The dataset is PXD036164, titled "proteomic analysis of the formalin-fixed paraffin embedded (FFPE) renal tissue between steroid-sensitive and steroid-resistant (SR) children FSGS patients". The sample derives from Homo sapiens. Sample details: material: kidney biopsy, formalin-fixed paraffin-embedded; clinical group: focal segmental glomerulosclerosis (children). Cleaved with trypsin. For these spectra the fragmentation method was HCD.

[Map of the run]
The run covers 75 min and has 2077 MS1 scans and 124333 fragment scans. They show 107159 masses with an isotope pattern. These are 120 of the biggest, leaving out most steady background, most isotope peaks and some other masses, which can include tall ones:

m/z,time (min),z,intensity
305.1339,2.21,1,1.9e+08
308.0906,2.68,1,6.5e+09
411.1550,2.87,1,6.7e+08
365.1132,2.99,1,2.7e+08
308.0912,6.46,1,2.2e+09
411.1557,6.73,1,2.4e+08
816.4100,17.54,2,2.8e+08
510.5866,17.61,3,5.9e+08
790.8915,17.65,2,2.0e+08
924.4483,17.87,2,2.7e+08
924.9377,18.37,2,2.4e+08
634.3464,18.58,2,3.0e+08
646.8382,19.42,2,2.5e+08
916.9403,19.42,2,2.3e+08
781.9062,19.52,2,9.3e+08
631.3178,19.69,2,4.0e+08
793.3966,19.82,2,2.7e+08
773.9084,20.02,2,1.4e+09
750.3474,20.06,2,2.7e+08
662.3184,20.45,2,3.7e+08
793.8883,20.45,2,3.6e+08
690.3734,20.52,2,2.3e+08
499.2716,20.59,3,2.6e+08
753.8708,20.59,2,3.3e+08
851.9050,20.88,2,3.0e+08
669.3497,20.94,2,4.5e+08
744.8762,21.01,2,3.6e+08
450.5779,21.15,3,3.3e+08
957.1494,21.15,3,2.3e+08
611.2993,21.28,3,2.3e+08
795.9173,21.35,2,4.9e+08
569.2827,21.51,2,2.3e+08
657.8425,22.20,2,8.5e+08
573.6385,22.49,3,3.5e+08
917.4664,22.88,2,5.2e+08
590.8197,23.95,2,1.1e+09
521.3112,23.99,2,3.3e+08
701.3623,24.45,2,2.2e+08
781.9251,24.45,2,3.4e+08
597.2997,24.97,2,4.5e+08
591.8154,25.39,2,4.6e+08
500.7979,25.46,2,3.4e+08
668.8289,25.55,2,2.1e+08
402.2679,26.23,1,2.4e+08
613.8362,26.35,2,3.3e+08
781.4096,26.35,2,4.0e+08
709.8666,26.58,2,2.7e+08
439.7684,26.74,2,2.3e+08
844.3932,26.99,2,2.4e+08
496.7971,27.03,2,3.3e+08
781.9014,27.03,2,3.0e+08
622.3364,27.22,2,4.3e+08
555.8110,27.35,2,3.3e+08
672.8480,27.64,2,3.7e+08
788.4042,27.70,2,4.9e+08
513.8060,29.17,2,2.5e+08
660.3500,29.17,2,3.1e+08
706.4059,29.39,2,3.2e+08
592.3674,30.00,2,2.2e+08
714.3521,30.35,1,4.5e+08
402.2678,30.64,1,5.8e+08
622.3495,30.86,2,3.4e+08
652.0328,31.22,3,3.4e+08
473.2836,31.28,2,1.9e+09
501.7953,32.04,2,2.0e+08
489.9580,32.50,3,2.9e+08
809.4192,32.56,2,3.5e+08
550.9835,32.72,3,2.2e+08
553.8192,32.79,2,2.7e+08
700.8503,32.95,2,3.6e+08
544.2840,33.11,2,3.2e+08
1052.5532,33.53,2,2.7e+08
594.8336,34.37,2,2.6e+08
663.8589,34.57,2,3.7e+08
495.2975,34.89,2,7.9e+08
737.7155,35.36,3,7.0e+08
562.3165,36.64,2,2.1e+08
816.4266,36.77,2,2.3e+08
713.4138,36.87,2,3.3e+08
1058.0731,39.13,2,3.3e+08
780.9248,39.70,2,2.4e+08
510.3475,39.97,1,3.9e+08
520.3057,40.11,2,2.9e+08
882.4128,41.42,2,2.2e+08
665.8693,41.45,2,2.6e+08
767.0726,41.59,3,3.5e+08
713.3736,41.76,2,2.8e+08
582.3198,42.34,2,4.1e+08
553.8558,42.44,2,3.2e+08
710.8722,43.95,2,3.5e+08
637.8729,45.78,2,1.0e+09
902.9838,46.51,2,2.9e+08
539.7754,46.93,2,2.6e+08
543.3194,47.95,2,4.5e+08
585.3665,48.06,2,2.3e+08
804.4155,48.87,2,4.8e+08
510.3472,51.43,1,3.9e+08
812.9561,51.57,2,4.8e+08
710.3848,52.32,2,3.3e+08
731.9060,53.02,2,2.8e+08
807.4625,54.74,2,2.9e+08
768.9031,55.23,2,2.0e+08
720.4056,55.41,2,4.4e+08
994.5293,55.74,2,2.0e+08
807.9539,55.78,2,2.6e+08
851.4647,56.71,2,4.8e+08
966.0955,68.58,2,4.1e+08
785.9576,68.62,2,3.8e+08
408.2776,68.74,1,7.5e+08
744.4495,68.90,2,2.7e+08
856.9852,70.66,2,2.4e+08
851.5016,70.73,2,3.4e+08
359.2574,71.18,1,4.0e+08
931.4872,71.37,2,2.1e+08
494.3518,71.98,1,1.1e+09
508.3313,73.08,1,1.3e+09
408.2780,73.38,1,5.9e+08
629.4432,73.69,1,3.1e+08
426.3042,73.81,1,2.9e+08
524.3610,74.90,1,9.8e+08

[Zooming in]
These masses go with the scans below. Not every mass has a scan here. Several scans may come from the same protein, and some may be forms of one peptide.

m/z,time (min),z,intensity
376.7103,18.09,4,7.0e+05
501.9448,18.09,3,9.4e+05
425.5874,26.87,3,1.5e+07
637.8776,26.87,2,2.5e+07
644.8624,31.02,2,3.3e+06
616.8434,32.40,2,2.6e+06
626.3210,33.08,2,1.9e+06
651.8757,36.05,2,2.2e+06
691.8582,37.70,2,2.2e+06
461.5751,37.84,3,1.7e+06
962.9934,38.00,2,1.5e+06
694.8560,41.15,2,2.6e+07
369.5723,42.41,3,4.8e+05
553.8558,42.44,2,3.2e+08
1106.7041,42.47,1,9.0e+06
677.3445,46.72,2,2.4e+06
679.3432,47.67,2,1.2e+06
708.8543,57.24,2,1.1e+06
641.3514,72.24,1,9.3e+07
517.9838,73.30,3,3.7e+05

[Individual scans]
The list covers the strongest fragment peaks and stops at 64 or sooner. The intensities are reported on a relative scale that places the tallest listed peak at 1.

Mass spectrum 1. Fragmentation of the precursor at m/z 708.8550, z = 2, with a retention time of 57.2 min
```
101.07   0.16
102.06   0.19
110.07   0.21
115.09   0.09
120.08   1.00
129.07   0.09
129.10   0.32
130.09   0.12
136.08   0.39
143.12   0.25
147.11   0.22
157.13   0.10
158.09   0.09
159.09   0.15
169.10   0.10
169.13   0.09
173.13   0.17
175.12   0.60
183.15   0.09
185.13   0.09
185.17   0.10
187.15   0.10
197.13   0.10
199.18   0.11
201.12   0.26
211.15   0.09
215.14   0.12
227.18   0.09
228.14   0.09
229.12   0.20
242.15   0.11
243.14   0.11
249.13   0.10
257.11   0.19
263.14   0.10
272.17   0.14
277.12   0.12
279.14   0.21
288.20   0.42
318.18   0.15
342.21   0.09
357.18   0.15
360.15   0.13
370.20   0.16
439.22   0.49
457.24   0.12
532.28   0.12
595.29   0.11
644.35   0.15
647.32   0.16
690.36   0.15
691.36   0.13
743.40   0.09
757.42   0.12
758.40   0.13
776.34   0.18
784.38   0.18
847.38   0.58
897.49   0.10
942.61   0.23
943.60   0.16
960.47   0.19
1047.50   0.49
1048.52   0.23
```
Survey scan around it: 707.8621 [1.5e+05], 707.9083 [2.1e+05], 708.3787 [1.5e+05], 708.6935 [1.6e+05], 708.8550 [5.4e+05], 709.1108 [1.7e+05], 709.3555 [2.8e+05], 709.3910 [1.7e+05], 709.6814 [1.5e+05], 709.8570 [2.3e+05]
Call: (fo)-DIISIAEDEDLR (confidence 85%)
Protein: X-ray repair cross-complementing protein 6 (XRCC6, P12956)
Fragment matches: 102.06: imm. E | 158.09: y1-NH3 | 175.12: y1 | 229.12: a2 | 257.11: b2 | 288.20: y2 | 342.21: a3 | 370.20: b3 | 439.22: b4-H2O | 457.24: b4 | 532.28: y4 | 776.34: y6 | 847.38: y7 | 960.47: y8 | 1047.50: y9

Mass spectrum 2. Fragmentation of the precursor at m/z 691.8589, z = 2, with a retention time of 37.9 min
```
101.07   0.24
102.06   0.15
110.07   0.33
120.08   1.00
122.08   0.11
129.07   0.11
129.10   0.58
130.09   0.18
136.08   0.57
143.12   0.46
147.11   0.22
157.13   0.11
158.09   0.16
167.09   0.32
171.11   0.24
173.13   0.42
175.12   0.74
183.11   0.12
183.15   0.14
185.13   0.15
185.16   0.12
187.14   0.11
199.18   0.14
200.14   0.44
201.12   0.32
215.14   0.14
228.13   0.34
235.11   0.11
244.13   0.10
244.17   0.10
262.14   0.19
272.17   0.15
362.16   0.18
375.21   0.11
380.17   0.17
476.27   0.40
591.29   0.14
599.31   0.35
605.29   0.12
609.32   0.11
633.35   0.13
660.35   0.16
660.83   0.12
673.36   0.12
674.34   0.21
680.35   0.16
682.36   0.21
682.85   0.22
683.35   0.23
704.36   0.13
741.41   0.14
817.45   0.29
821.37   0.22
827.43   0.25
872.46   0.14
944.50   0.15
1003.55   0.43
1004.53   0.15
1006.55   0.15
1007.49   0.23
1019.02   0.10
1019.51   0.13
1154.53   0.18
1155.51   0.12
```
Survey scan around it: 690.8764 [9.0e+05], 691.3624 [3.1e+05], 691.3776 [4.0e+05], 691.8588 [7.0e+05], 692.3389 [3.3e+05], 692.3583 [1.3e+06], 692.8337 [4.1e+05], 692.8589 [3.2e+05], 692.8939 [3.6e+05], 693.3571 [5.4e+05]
Call: GQH(cam)WLLDGFPR (confidence 90%)
Protein: Adenylate kinase 4, mitochondrial (AK4, P27144)
Fragment matches: 101.07: imm. Q | 110.07: imm. H | 120.08: imm. F | 158.09: a2 | 175.12: y1 | 272.17: y2 | 362.16: b3-H2O | 380.17: b3 | 476.27: y4 | 591.29: y5 | 599.31: y9^2 | 682.85: parent-H2O^2 | 683.35: parent-NH3^2 | 704.36: y6 | 817.45: y7 | 1003.55: y8

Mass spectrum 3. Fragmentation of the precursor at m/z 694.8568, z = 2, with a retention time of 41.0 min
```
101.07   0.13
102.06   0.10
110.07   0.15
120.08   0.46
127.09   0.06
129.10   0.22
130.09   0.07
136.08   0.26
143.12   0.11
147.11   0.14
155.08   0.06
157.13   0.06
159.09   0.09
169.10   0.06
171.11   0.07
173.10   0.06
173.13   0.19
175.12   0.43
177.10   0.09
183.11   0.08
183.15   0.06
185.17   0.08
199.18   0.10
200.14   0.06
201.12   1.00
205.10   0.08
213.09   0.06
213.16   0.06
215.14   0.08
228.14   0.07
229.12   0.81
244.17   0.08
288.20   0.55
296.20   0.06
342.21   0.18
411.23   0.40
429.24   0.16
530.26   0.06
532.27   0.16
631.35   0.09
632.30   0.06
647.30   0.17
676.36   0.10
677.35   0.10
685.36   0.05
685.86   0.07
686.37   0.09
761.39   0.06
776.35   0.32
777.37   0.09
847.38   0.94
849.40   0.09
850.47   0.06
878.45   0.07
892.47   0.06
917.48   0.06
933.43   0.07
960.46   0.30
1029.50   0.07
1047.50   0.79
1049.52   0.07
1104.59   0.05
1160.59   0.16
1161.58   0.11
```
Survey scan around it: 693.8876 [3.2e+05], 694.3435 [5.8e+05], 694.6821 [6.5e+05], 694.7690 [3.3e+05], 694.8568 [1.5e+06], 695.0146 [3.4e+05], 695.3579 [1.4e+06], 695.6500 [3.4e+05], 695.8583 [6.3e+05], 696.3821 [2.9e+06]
Compared with scan 1, this peptide measures about 28.00 Da lighter. Shared peaks include that scan's y1, y2, y4, y6, y7, y8 and y9. Moved by the same mass: scan 1's b2 to 229.12, b3 to 342.21, b4 to 429.24.
Call: DIISIAEDEDLR (confidence 99%)
Protein: X-ray repair cross-complementing protein 6 (XRCC6, P12956)
Fragment matches: 102.06: imm. E | 175.12: y1 | 201.12: a2 | 229.12: b2 | 288.20: y2 | 342.21: b3 | 411.23: b4-H2O | 429.24: b4 | 532.27: y4 | 647.30: y5 | 685.86: parent-H2O^2 | 776.35: y6 | 847.38: y7 | 960.46: y8 | 1029.50: y9-H2O | 1047.50: y9 | 1160.59: y10

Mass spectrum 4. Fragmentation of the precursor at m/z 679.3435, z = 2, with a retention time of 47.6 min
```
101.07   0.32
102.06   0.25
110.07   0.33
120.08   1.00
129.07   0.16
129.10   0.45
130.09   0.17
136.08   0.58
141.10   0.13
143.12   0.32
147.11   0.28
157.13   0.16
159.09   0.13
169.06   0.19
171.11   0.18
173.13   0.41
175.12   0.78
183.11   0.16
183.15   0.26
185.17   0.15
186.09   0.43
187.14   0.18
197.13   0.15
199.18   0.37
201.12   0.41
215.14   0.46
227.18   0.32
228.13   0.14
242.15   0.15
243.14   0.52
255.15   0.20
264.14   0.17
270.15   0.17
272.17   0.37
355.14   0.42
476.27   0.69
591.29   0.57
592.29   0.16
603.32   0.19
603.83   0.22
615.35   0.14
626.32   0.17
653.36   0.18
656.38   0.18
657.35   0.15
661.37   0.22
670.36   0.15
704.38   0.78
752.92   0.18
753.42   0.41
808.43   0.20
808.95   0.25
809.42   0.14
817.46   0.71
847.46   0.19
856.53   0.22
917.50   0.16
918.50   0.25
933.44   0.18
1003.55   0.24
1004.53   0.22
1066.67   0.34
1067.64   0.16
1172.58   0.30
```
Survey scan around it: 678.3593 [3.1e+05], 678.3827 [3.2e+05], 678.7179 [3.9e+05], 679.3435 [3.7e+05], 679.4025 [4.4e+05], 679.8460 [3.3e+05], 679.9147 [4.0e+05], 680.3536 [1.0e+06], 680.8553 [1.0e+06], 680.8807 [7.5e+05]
Call: no reliable match

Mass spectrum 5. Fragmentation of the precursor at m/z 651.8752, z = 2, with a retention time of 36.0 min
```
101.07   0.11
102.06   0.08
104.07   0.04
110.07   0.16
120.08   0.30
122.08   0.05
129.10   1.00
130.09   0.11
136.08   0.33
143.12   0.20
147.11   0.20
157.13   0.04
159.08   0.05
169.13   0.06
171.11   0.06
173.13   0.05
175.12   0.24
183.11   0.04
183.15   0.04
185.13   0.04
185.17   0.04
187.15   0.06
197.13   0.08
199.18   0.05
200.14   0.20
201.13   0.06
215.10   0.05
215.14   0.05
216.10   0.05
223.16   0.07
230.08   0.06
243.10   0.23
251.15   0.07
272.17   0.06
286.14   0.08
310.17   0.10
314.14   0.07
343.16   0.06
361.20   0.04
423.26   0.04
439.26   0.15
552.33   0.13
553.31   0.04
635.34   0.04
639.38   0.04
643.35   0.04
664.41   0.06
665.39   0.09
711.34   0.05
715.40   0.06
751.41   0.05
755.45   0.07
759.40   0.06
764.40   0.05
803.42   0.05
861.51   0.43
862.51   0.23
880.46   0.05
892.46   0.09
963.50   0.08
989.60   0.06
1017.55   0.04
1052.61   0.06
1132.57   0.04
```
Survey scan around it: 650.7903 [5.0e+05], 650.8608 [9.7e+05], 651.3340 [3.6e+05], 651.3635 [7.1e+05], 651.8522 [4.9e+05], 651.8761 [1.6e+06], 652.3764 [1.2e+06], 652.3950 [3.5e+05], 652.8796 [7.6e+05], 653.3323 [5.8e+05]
Call: (fo)-DVAKPVIELYK (confidence 75%)
Protein: Adenylate kinase 4, mitochondrial (AK4, P27144), if the peptide is right
Fragment matches: 102.06: imm. E | 129.10: y1-H2O | 130.09: y1-NH3 | 136.08: imm. Y | 147.11: y1 | 215.10: a2 | 243.10: b2 | 286.14: a3 | 310.17: y2 | 314.14: b3 | 423.26: y3 | 439.26: int PVIE | 643.35: parent-NH3^2 | 665.39: y5 | 715.40: int PVIELY | 861.51: y7 | 989.60: y8

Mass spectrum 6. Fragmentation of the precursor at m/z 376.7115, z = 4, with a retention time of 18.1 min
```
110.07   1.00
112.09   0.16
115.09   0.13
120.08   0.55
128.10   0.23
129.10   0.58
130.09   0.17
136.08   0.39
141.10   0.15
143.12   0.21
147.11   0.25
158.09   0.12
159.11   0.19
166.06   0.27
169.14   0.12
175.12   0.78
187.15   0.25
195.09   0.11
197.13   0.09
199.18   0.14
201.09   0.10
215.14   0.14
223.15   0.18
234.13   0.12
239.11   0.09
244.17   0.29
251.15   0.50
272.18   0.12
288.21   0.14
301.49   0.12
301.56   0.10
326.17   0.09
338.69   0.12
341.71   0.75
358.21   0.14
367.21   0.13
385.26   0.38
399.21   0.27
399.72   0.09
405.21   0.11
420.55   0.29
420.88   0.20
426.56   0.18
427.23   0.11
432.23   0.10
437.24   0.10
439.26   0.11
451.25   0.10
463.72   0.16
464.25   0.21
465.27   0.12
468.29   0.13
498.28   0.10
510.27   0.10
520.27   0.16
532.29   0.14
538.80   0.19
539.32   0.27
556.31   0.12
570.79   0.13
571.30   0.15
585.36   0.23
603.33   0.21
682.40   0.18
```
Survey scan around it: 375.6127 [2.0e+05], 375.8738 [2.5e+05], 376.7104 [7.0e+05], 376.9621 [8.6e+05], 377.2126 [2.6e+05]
Call: LLHTLEGHAM(ox)PIR (confidence 99%)
Protein: Superkiller complex protein 8 (SKIC8, Q9GZS3)
Fragment matches: 110.07: imm. H | 112.09: imm. R-NH3 | 158.09: y1-NH3 | 175.12: y1 | 199.18: a2 | 288.21: y2 | 367.21: y7-CH4SO^2 | 385.26: y3 | 399.21: y7^2 | 426.56: y11^3 | 451.25: b8^2 | 463.72: y8^2 | 464.25: y12^3 | 468.29: y4-CH4SO | 520.27: y9^2 | 532.29: y4 | 538.80: y10-CH4SO^2 | 570.79: y10^2 | 603.33: y5

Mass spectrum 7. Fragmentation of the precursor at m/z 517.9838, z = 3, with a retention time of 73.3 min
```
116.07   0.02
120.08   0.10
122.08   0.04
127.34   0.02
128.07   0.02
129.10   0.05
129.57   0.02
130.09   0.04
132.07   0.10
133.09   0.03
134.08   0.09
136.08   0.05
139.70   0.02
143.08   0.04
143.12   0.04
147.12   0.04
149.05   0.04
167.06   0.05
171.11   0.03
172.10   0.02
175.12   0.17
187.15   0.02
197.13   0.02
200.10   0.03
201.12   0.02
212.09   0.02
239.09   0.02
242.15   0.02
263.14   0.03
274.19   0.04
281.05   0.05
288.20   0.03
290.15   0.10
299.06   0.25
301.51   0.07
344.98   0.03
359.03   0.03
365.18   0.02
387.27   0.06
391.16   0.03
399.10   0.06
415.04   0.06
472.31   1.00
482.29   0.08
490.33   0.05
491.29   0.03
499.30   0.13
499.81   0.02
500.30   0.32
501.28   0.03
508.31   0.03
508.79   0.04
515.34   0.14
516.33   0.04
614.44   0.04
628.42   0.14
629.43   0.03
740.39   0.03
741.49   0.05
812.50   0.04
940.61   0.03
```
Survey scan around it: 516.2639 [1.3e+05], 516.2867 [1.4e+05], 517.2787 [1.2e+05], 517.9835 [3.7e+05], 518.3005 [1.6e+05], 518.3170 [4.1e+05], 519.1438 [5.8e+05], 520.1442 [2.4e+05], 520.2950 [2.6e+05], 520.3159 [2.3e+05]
Call: AAGLGELGAALLQLVR (confidence 99%)
Protein: Steroid hormone receptor ERR1 (ESRRA, P11474)
Fragment matches: 143.08: b2 | 175.12: y1 | 200.10: b3 | 274.19: y2 | 387.27: y3 | 515.34: y4 | 628.42: y5 | 740.39: b9 | 741.49: y6 | 940.61: y9

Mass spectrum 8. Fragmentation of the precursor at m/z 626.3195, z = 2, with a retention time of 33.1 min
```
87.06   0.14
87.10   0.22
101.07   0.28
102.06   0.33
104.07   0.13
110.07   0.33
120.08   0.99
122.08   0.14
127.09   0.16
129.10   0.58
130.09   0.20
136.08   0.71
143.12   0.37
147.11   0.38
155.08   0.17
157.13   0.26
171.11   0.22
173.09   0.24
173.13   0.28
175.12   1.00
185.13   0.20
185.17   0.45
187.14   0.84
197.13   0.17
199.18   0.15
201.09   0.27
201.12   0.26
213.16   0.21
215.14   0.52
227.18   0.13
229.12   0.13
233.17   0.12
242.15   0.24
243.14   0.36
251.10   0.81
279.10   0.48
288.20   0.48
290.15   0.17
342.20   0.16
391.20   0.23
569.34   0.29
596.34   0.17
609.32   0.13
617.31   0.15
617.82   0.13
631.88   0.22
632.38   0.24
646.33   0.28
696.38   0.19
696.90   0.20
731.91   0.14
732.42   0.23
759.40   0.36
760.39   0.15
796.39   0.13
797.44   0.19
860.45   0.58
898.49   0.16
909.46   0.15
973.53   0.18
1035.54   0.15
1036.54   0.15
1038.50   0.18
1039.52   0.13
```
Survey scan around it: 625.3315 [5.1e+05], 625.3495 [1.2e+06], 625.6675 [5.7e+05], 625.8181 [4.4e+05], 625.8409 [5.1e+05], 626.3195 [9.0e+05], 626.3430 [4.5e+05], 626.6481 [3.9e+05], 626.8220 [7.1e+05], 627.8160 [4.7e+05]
Call: DYLTLNEDLR (confidence 99%)
Protein: HLA class I histocompatibility antigen, alpha chain E (HLA-E, P13747)
Fragment matches: 87.06: imm. N | 102.06: imm. E | 136.08: imm. Y | 175.12: y1 | 251.10: a2 | 279.10: b2 | 288.20: y2 | 617.31: parent-H2O^2 | 646.33: y5 | 759.40: y6 | 860.45: y7 | 973.53: y8

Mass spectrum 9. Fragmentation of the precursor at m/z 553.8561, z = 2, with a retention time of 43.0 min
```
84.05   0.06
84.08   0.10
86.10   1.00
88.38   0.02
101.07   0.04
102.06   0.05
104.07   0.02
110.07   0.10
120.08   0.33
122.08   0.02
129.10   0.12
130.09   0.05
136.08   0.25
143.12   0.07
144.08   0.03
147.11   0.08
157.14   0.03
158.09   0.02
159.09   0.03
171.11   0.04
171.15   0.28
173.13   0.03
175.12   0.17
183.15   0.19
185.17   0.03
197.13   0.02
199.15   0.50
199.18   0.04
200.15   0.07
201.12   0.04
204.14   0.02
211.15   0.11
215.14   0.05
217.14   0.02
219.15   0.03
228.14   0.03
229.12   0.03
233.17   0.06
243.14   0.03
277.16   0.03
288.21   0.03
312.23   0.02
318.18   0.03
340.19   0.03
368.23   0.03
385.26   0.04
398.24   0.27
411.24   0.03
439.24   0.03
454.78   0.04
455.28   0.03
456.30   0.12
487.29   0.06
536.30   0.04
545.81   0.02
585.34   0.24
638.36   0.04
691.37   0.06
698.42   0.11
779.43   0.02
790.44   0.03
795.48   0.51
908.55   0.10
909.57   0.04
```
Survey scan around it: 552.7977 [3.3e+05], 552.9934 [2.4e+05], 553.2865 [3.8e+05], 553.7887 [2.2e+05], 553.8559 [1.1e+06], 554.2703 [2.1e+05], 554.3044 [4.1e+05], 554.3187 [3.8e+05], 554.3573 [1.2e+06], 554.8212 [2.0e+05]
Call: VVLPIEAPIR (confidence 99%)
Protein: Cytochrome c oxidase subunit 2 (MT-CO2, P00403)
Fragment matches: 84.05: imm. E-H2O | 86.10: imm. L/I | 102.06: imm. E | 158.09: y1-NH3 | 171.15: a2 | 175.12: y1 | 183.15: int LP-CO | 199.15: b2 | 211.15: int LP | 288.21: y2 | 312.23: b3 | 340.19: int PIE | 368.23: y3-NH3 | 385.26: y3 | 398.24: y7^2 | 454.78: y8^2 | 456.30: y4 | 585.34: y5 | 698.42: y6 | 795.48: y7 | 908.55: y8

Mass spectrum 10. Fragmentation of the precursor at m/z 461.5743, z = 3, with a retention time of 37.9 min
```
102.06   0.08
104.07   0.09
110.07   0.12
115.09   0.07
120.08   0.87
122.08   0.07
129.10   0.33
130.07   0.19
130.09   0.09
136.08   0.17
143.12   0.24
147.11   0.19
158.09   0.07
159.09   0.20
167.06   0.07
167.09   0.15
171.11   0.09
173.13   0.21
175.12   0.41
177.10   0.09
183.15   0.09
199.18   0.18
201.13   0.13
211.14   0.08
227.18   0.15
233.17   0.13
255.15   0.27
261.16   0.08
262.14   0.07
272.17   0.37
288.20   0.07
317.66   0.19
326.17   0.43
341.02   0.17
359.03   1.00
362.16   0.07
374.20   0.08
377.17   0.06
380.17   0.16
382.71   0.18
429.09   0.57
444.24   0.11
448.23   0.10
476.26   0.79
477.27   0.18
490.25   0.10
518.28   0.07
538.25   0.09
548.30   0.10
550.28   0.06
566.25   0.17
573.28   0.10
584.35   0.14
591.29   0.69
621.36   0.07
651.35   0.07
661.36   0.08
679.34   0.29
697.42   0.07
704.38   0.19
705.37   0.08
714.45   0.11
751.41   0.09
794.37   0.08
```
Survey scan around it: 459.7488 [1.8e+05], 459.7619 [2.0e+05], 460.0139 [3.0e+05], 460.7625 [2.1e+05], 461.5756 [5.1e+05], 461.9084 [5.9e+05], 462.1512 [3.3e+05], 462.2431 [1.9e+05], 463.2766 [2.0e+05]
Call: (cam)-GQHWLLDGFPR (confidence 45%); or GQH(cam)WLLDGFPR (confidence 30%)
Protein: Adenylate kinase 4, mitochondrial (AK4, P27144), if the peptide is right
Fragment matches under the best match: 110.07: imm. H | 120.08: imm. F | 158.09: y1-NH3 | 159.09: imm. W | 175.12: y1 | 255.15: y2-NH3 | 272.17: y2 | 362.16: b3-H2O | 380.17: b3 | 476.26: y4 | 538.25: a4 | 566.25: b4 | 573.28: y5-H2O | 591.29: y5 | 679.34: b5 | 704.38: y6

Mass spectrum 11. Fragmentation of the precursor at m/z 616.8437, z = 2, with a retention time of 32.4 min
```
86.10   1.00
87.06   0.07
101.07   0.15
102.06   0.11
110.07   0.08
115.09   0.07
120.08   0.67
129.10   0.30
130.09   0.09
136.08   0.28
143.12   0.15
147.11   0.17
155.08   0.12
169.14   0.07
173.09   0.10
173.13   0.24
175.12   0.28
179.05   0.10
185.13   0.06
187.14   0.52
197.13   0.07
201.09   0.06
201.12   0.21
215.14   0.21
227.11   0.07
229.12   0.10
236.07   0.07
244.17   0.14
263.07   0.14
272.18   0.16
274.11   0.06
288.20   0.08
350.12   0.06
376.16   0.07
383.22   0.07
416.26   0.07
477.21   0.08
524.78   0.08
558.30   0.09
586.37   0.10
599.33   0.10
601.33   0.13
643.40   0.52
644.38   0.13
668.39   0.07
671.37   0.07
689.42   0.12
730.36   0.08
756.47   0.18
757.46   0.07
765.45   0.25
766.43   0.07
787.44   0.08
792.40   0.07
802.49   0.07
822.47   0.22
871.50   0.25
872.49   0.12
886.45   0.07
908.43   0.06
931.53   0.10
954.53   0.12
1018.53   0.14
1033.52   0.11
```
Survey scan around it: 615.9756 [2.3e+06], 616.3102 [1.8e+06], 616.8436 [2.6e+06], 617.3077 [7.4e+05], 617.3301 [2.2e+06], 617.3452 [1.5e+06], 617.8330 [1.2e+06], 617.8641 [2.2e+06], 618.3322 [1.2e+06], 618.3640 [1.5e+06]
Call: TLM(ox)N(deam)LGGLAVAR (confidence 99%)
Protein: Transgelin-2 (TAGLN2, P37802)
Fragment matches: 86.10: imm. L/I | 175.12: y1 | 187.14: a2 | 197.13: b2-H2O | 215.14: b2 | 416.26: y4 | 477.21: b4 | 586.37: y6 | 643.40: y7 | 756.47: y8 | 871.50: y9 | 1018.53: y10

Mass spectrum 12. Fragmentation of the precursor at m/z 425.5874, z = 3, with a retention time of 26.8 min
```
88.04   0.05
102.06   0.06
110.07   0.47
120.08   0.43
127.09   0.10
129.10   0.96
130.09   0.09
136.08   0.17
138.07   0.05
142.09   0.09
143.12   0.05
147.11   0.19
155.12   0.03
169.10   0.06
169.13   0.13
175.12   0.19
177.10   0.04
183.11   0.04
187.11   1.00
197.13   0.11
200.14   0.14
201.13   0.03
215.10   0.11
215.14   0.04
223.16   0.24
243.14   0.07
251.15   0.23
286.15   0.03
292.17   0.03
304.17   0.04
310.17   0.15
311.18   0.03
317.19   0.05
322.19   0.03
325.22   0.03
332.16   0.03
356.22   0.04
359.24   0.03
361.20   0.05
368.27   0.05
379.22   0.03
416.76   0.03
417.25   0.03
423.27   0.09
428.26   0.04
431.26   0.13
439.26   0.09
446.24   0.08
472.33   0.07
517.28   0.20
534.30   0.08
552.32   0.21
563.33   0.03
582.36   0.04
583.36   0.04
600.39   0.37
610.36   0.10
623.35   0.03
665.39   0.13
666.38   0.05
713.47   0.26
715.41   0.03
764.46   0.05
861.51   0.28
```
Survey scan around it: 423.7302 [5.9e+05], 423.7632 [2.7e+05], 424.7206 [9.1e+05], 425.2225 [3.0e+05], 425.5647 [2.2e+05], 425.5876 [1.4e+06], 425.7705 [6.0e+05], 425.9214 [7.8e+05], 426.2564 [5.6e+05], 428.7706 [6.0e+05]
Call: DVAKPVIELYK (confidence 99%)
Protein: Adenylate kinase 4, mitochondrial (AK4, P27144)
Fragment matches: 88.04: a1 | 102.06: imm. E | 129.10: y1-H2O | 130.09: y1-NH3 | 136.08: imm. Y | 147.11: y1 | 187.11: a2 | 215.10: b2 | 325.22: int KPV | 356.22: int IEL | 423.27: y3 | 431.26: y7^2 | 439.26: int PVIE | 534.30: y4-H2O | 582.36: a6 | 610.36: b6 | 665.39: y5 | 715.41: int PVIELY | 764.46: y6 | 861.51: y7

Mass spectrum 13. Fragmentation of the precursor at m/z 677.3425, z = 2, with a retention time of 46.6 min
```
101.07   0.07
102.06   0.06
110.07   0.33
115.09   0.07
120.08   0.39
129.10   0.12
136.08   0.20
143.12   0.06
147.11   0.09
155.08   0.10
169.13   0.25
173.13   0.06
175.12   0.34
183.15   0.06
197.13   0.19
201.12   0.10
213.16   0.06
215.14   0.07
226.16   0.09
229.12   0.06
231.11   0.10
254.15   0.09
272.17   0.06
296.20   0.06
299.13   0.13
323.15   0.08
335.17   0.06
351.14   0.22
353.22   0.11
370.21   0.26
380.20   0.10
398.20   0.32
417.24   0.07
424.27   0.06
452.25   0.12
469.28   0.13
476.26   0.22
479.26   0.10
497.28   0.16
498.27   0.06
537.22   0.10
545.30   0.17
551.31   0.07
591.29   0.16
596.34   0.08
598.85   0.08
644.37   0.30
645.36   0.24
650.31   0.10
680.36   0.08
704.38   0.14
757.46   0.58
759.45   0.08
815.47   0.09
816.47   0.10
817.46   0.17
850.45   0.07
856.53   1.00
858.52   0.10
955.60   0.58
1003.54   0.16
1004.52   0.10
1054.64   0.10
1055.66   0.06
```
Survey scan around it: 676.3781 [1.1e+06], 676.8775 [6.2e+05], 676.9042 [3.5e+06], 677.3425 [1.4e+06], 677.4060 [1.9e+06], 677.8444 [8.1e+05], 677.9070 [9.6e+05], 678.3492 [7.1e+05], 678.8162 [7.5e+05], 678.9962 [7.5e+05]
Against scan 2, this peptide measures about 29.03 Da lighter. Recurring here: that scan's y1, y2, y4, y5, y7 and y8. Shifted by that mass: scan 2's b3 to 351.14.
Call: (fo)-GQHWLLDGFPR (confidence 75%)
Protein: Adenylate kinase 4, mitochondrial (AK4, P27144), if the peptide is right
Fragment matches: 101.07: imm. Q | 110.07: imm. H | 120.08: imm. F | 175.12: y1 | 272.17: y2 | 323.15: a3 | 351.14: b3 | 476.26: y4 | 537.22: b4 | 591.29: y5 | 650.31: b5 | 704.38: y6 | 817.46: y7 | 1003.54: y8

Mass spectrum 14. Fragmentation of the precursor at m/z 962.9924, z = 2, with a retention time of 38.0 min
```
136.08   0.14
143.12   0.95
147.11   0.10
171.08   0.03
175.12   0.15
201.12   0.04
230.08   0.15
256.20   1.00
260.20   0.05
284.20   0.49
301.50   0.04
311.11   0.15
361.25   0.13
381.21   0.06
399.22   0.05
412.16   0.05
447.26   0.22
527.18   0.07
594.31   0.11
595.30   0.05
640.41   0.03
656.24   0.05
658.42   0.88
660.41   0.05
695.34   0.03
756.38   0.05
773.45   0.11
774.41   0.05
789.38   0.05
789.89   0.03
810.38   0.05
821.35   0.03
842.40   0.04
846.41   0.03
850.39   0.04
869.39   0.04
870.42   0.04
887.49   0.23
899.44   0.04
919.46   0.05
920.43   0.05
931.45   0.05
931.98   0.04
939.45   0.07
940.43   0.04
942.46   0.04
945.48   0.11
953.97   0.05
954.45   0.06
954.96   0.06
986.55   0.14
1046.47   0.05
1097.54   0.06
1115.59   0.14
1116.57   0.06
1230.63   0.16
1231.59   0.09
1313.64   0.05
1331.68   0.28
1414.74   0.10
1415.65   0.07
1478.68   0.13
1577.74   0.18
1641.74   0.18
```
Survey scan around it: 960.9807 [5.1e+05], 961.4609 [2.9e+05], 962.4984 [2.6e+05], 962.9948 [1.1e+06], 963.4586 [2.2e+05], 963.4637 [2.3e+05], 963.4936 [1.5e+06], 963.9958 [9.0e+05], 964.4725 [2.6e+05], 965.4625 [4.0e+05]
Call: (cam)-ILYM(ox)TDEVNDPSLTIK (confidence 75%)
Protein: Cytochrome c oxidase subunit 2 (MT-CO2, P00403), if the peptide is right
Fragment matches: 136.08: imm. Y | 143.12: a1 | 147.11: y1 | 201.12: int SL | 230.08: int ND | 256.20: a2 | 260.20: y2 | 284.20: b2 | 311.11: int YM(ox) | 361.25: y3 | 447.26: b3 | 594.31: b4 | 640.41: y6-H2O | 658.42: y6 | 695.34: b5 | 773.45: y7 | 810.38: b6 | 887.49: y8 | 953.97: parent-H2O^2 | 954.45: parent-NH3^2 | 986.55: y9 | 1115.59: y10 | 1230.63: y11 | 1313.64: y12-H2O | 1331.68: y12 | 1478.68: y13 | 1641.74: y14

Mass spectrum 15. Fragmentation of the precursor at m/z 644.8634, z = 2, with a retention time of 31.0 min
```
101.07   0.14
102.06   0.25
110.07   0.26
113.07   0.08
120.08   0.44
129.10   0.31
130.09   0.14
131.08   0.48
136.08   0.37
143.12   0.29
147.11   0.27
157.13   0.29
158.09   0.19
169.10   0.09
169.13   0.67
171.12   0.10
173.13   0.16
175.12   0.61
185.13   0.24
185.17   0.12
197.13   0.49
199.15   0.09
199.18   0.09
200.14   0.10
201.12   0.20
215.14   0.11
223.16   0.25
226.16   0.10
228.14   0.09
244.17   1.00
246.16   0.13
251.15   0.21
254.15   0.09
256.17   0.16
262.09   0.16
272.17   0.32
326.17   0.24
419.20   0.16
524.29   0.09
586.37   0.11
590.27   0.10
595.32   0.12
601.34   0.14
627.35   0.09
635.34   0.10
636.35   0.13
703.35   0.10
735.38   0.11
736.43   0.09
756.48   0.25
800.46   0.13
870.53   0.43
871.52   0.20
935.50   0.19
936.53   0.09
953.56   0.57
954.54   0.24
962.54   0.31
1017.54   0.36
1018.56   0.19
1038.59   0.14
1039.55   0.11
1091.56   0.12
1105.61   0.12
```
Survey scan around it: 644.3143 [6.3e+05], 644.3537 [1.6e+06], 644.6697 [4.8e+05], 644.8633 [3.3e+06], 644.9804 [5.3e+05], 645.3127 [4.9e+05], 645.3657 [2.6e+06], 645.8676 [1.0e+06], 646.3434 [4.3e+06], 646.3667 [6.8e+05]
Relative to scan 11, this peptide measures about 56.04 Da heavier. Shared peaks include that scan's y1, y6 and y8.
Call: (cam)-TLM(ox)NLGGLAVAR (confidence 60%)
Protein: Transgelin-2 (TAGLN2, P37802), if the peptide is right
Fragment matches: 131.08: a1 | 158.09: y1-NH3 | 175.12: y1 | 228.14: int LGG | 244.17: a2 | 246.16: y2 | 254.15: b2-H2O | 272.17: b2 | 419.20: b3 | 586.37: y6 | 636.35: parent-NH3^2 | 703.35: b6 | 756.48: y8 | 870.53: y9 | 953.56: y10-CH4SO | 1017.54: y10

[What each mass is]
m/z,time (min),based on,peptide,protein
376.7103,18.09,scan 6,LLHTLEGHAM(ox)PIR,SKIC8
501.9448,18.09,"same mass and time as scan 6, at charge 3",LLHTLEGHAM(ox)PIR,SKIC8
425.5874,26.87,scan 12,DVAKPVIELYK,AK4
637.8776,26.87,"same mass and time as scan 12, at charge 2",DVAKPVIELYK,AK4
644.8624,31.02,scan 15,(cam)-TLM(ox)NLGGLAVAR (uncertain),"TAGLN2, if the peptide is right"
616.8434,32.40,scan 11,TLM(ox)N(deam)LGGLAVAR,TAGLN2
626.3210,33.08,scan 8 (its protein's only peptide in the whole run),DYLTLNEDLR,HLA-E (rests on one peptide)
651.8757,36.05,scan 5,(fo)-DVAKPVIELYK (uncertain),"AK4, if the peptide is right"
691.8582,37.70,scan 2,GQH(cam)WLLDGFPR,AK4
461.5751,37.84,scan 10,(cam)-GQHWLLDGFPR (only a guess),"AK4, if the peptide is right"
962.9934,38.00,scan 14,(cam)-ILYM(ox)TDEVNDPSLTIK (uncertain),"MT-CO2, if the peptide is right"
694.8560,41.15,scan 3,DIISIAEDEDLR,XRCC6
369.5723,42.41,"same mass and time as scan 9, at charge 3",VVLPIEAPIR,MT-CO2
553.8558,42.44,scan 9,VVLPIEAPIR,MT-CO2
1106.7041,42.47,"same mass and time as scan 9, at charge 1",VVLPIEAPIR,MT-CO2
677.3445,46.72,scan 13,(fo)-GQHWLLDGFPR (uncertain),"AK4, if the peptide is right"
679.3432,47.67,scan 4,unknown,-
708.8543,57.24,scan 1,(fo)-DIISIAEDEDLR,XRCC6
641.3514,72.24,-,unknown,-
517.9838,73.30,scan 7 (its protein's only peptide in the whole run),AAGLGELGAALLQLVR,ESRRA (rests on one peptide)

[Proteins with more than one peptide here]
- Scans 2 and 12: 2 peptides of Adenylate kinase 4, mitochondrial (AK4, P27144). These scans cover residues 82-92 and 176-186 of its 223 residues. Scans 5, 10 and 13 may belong here too.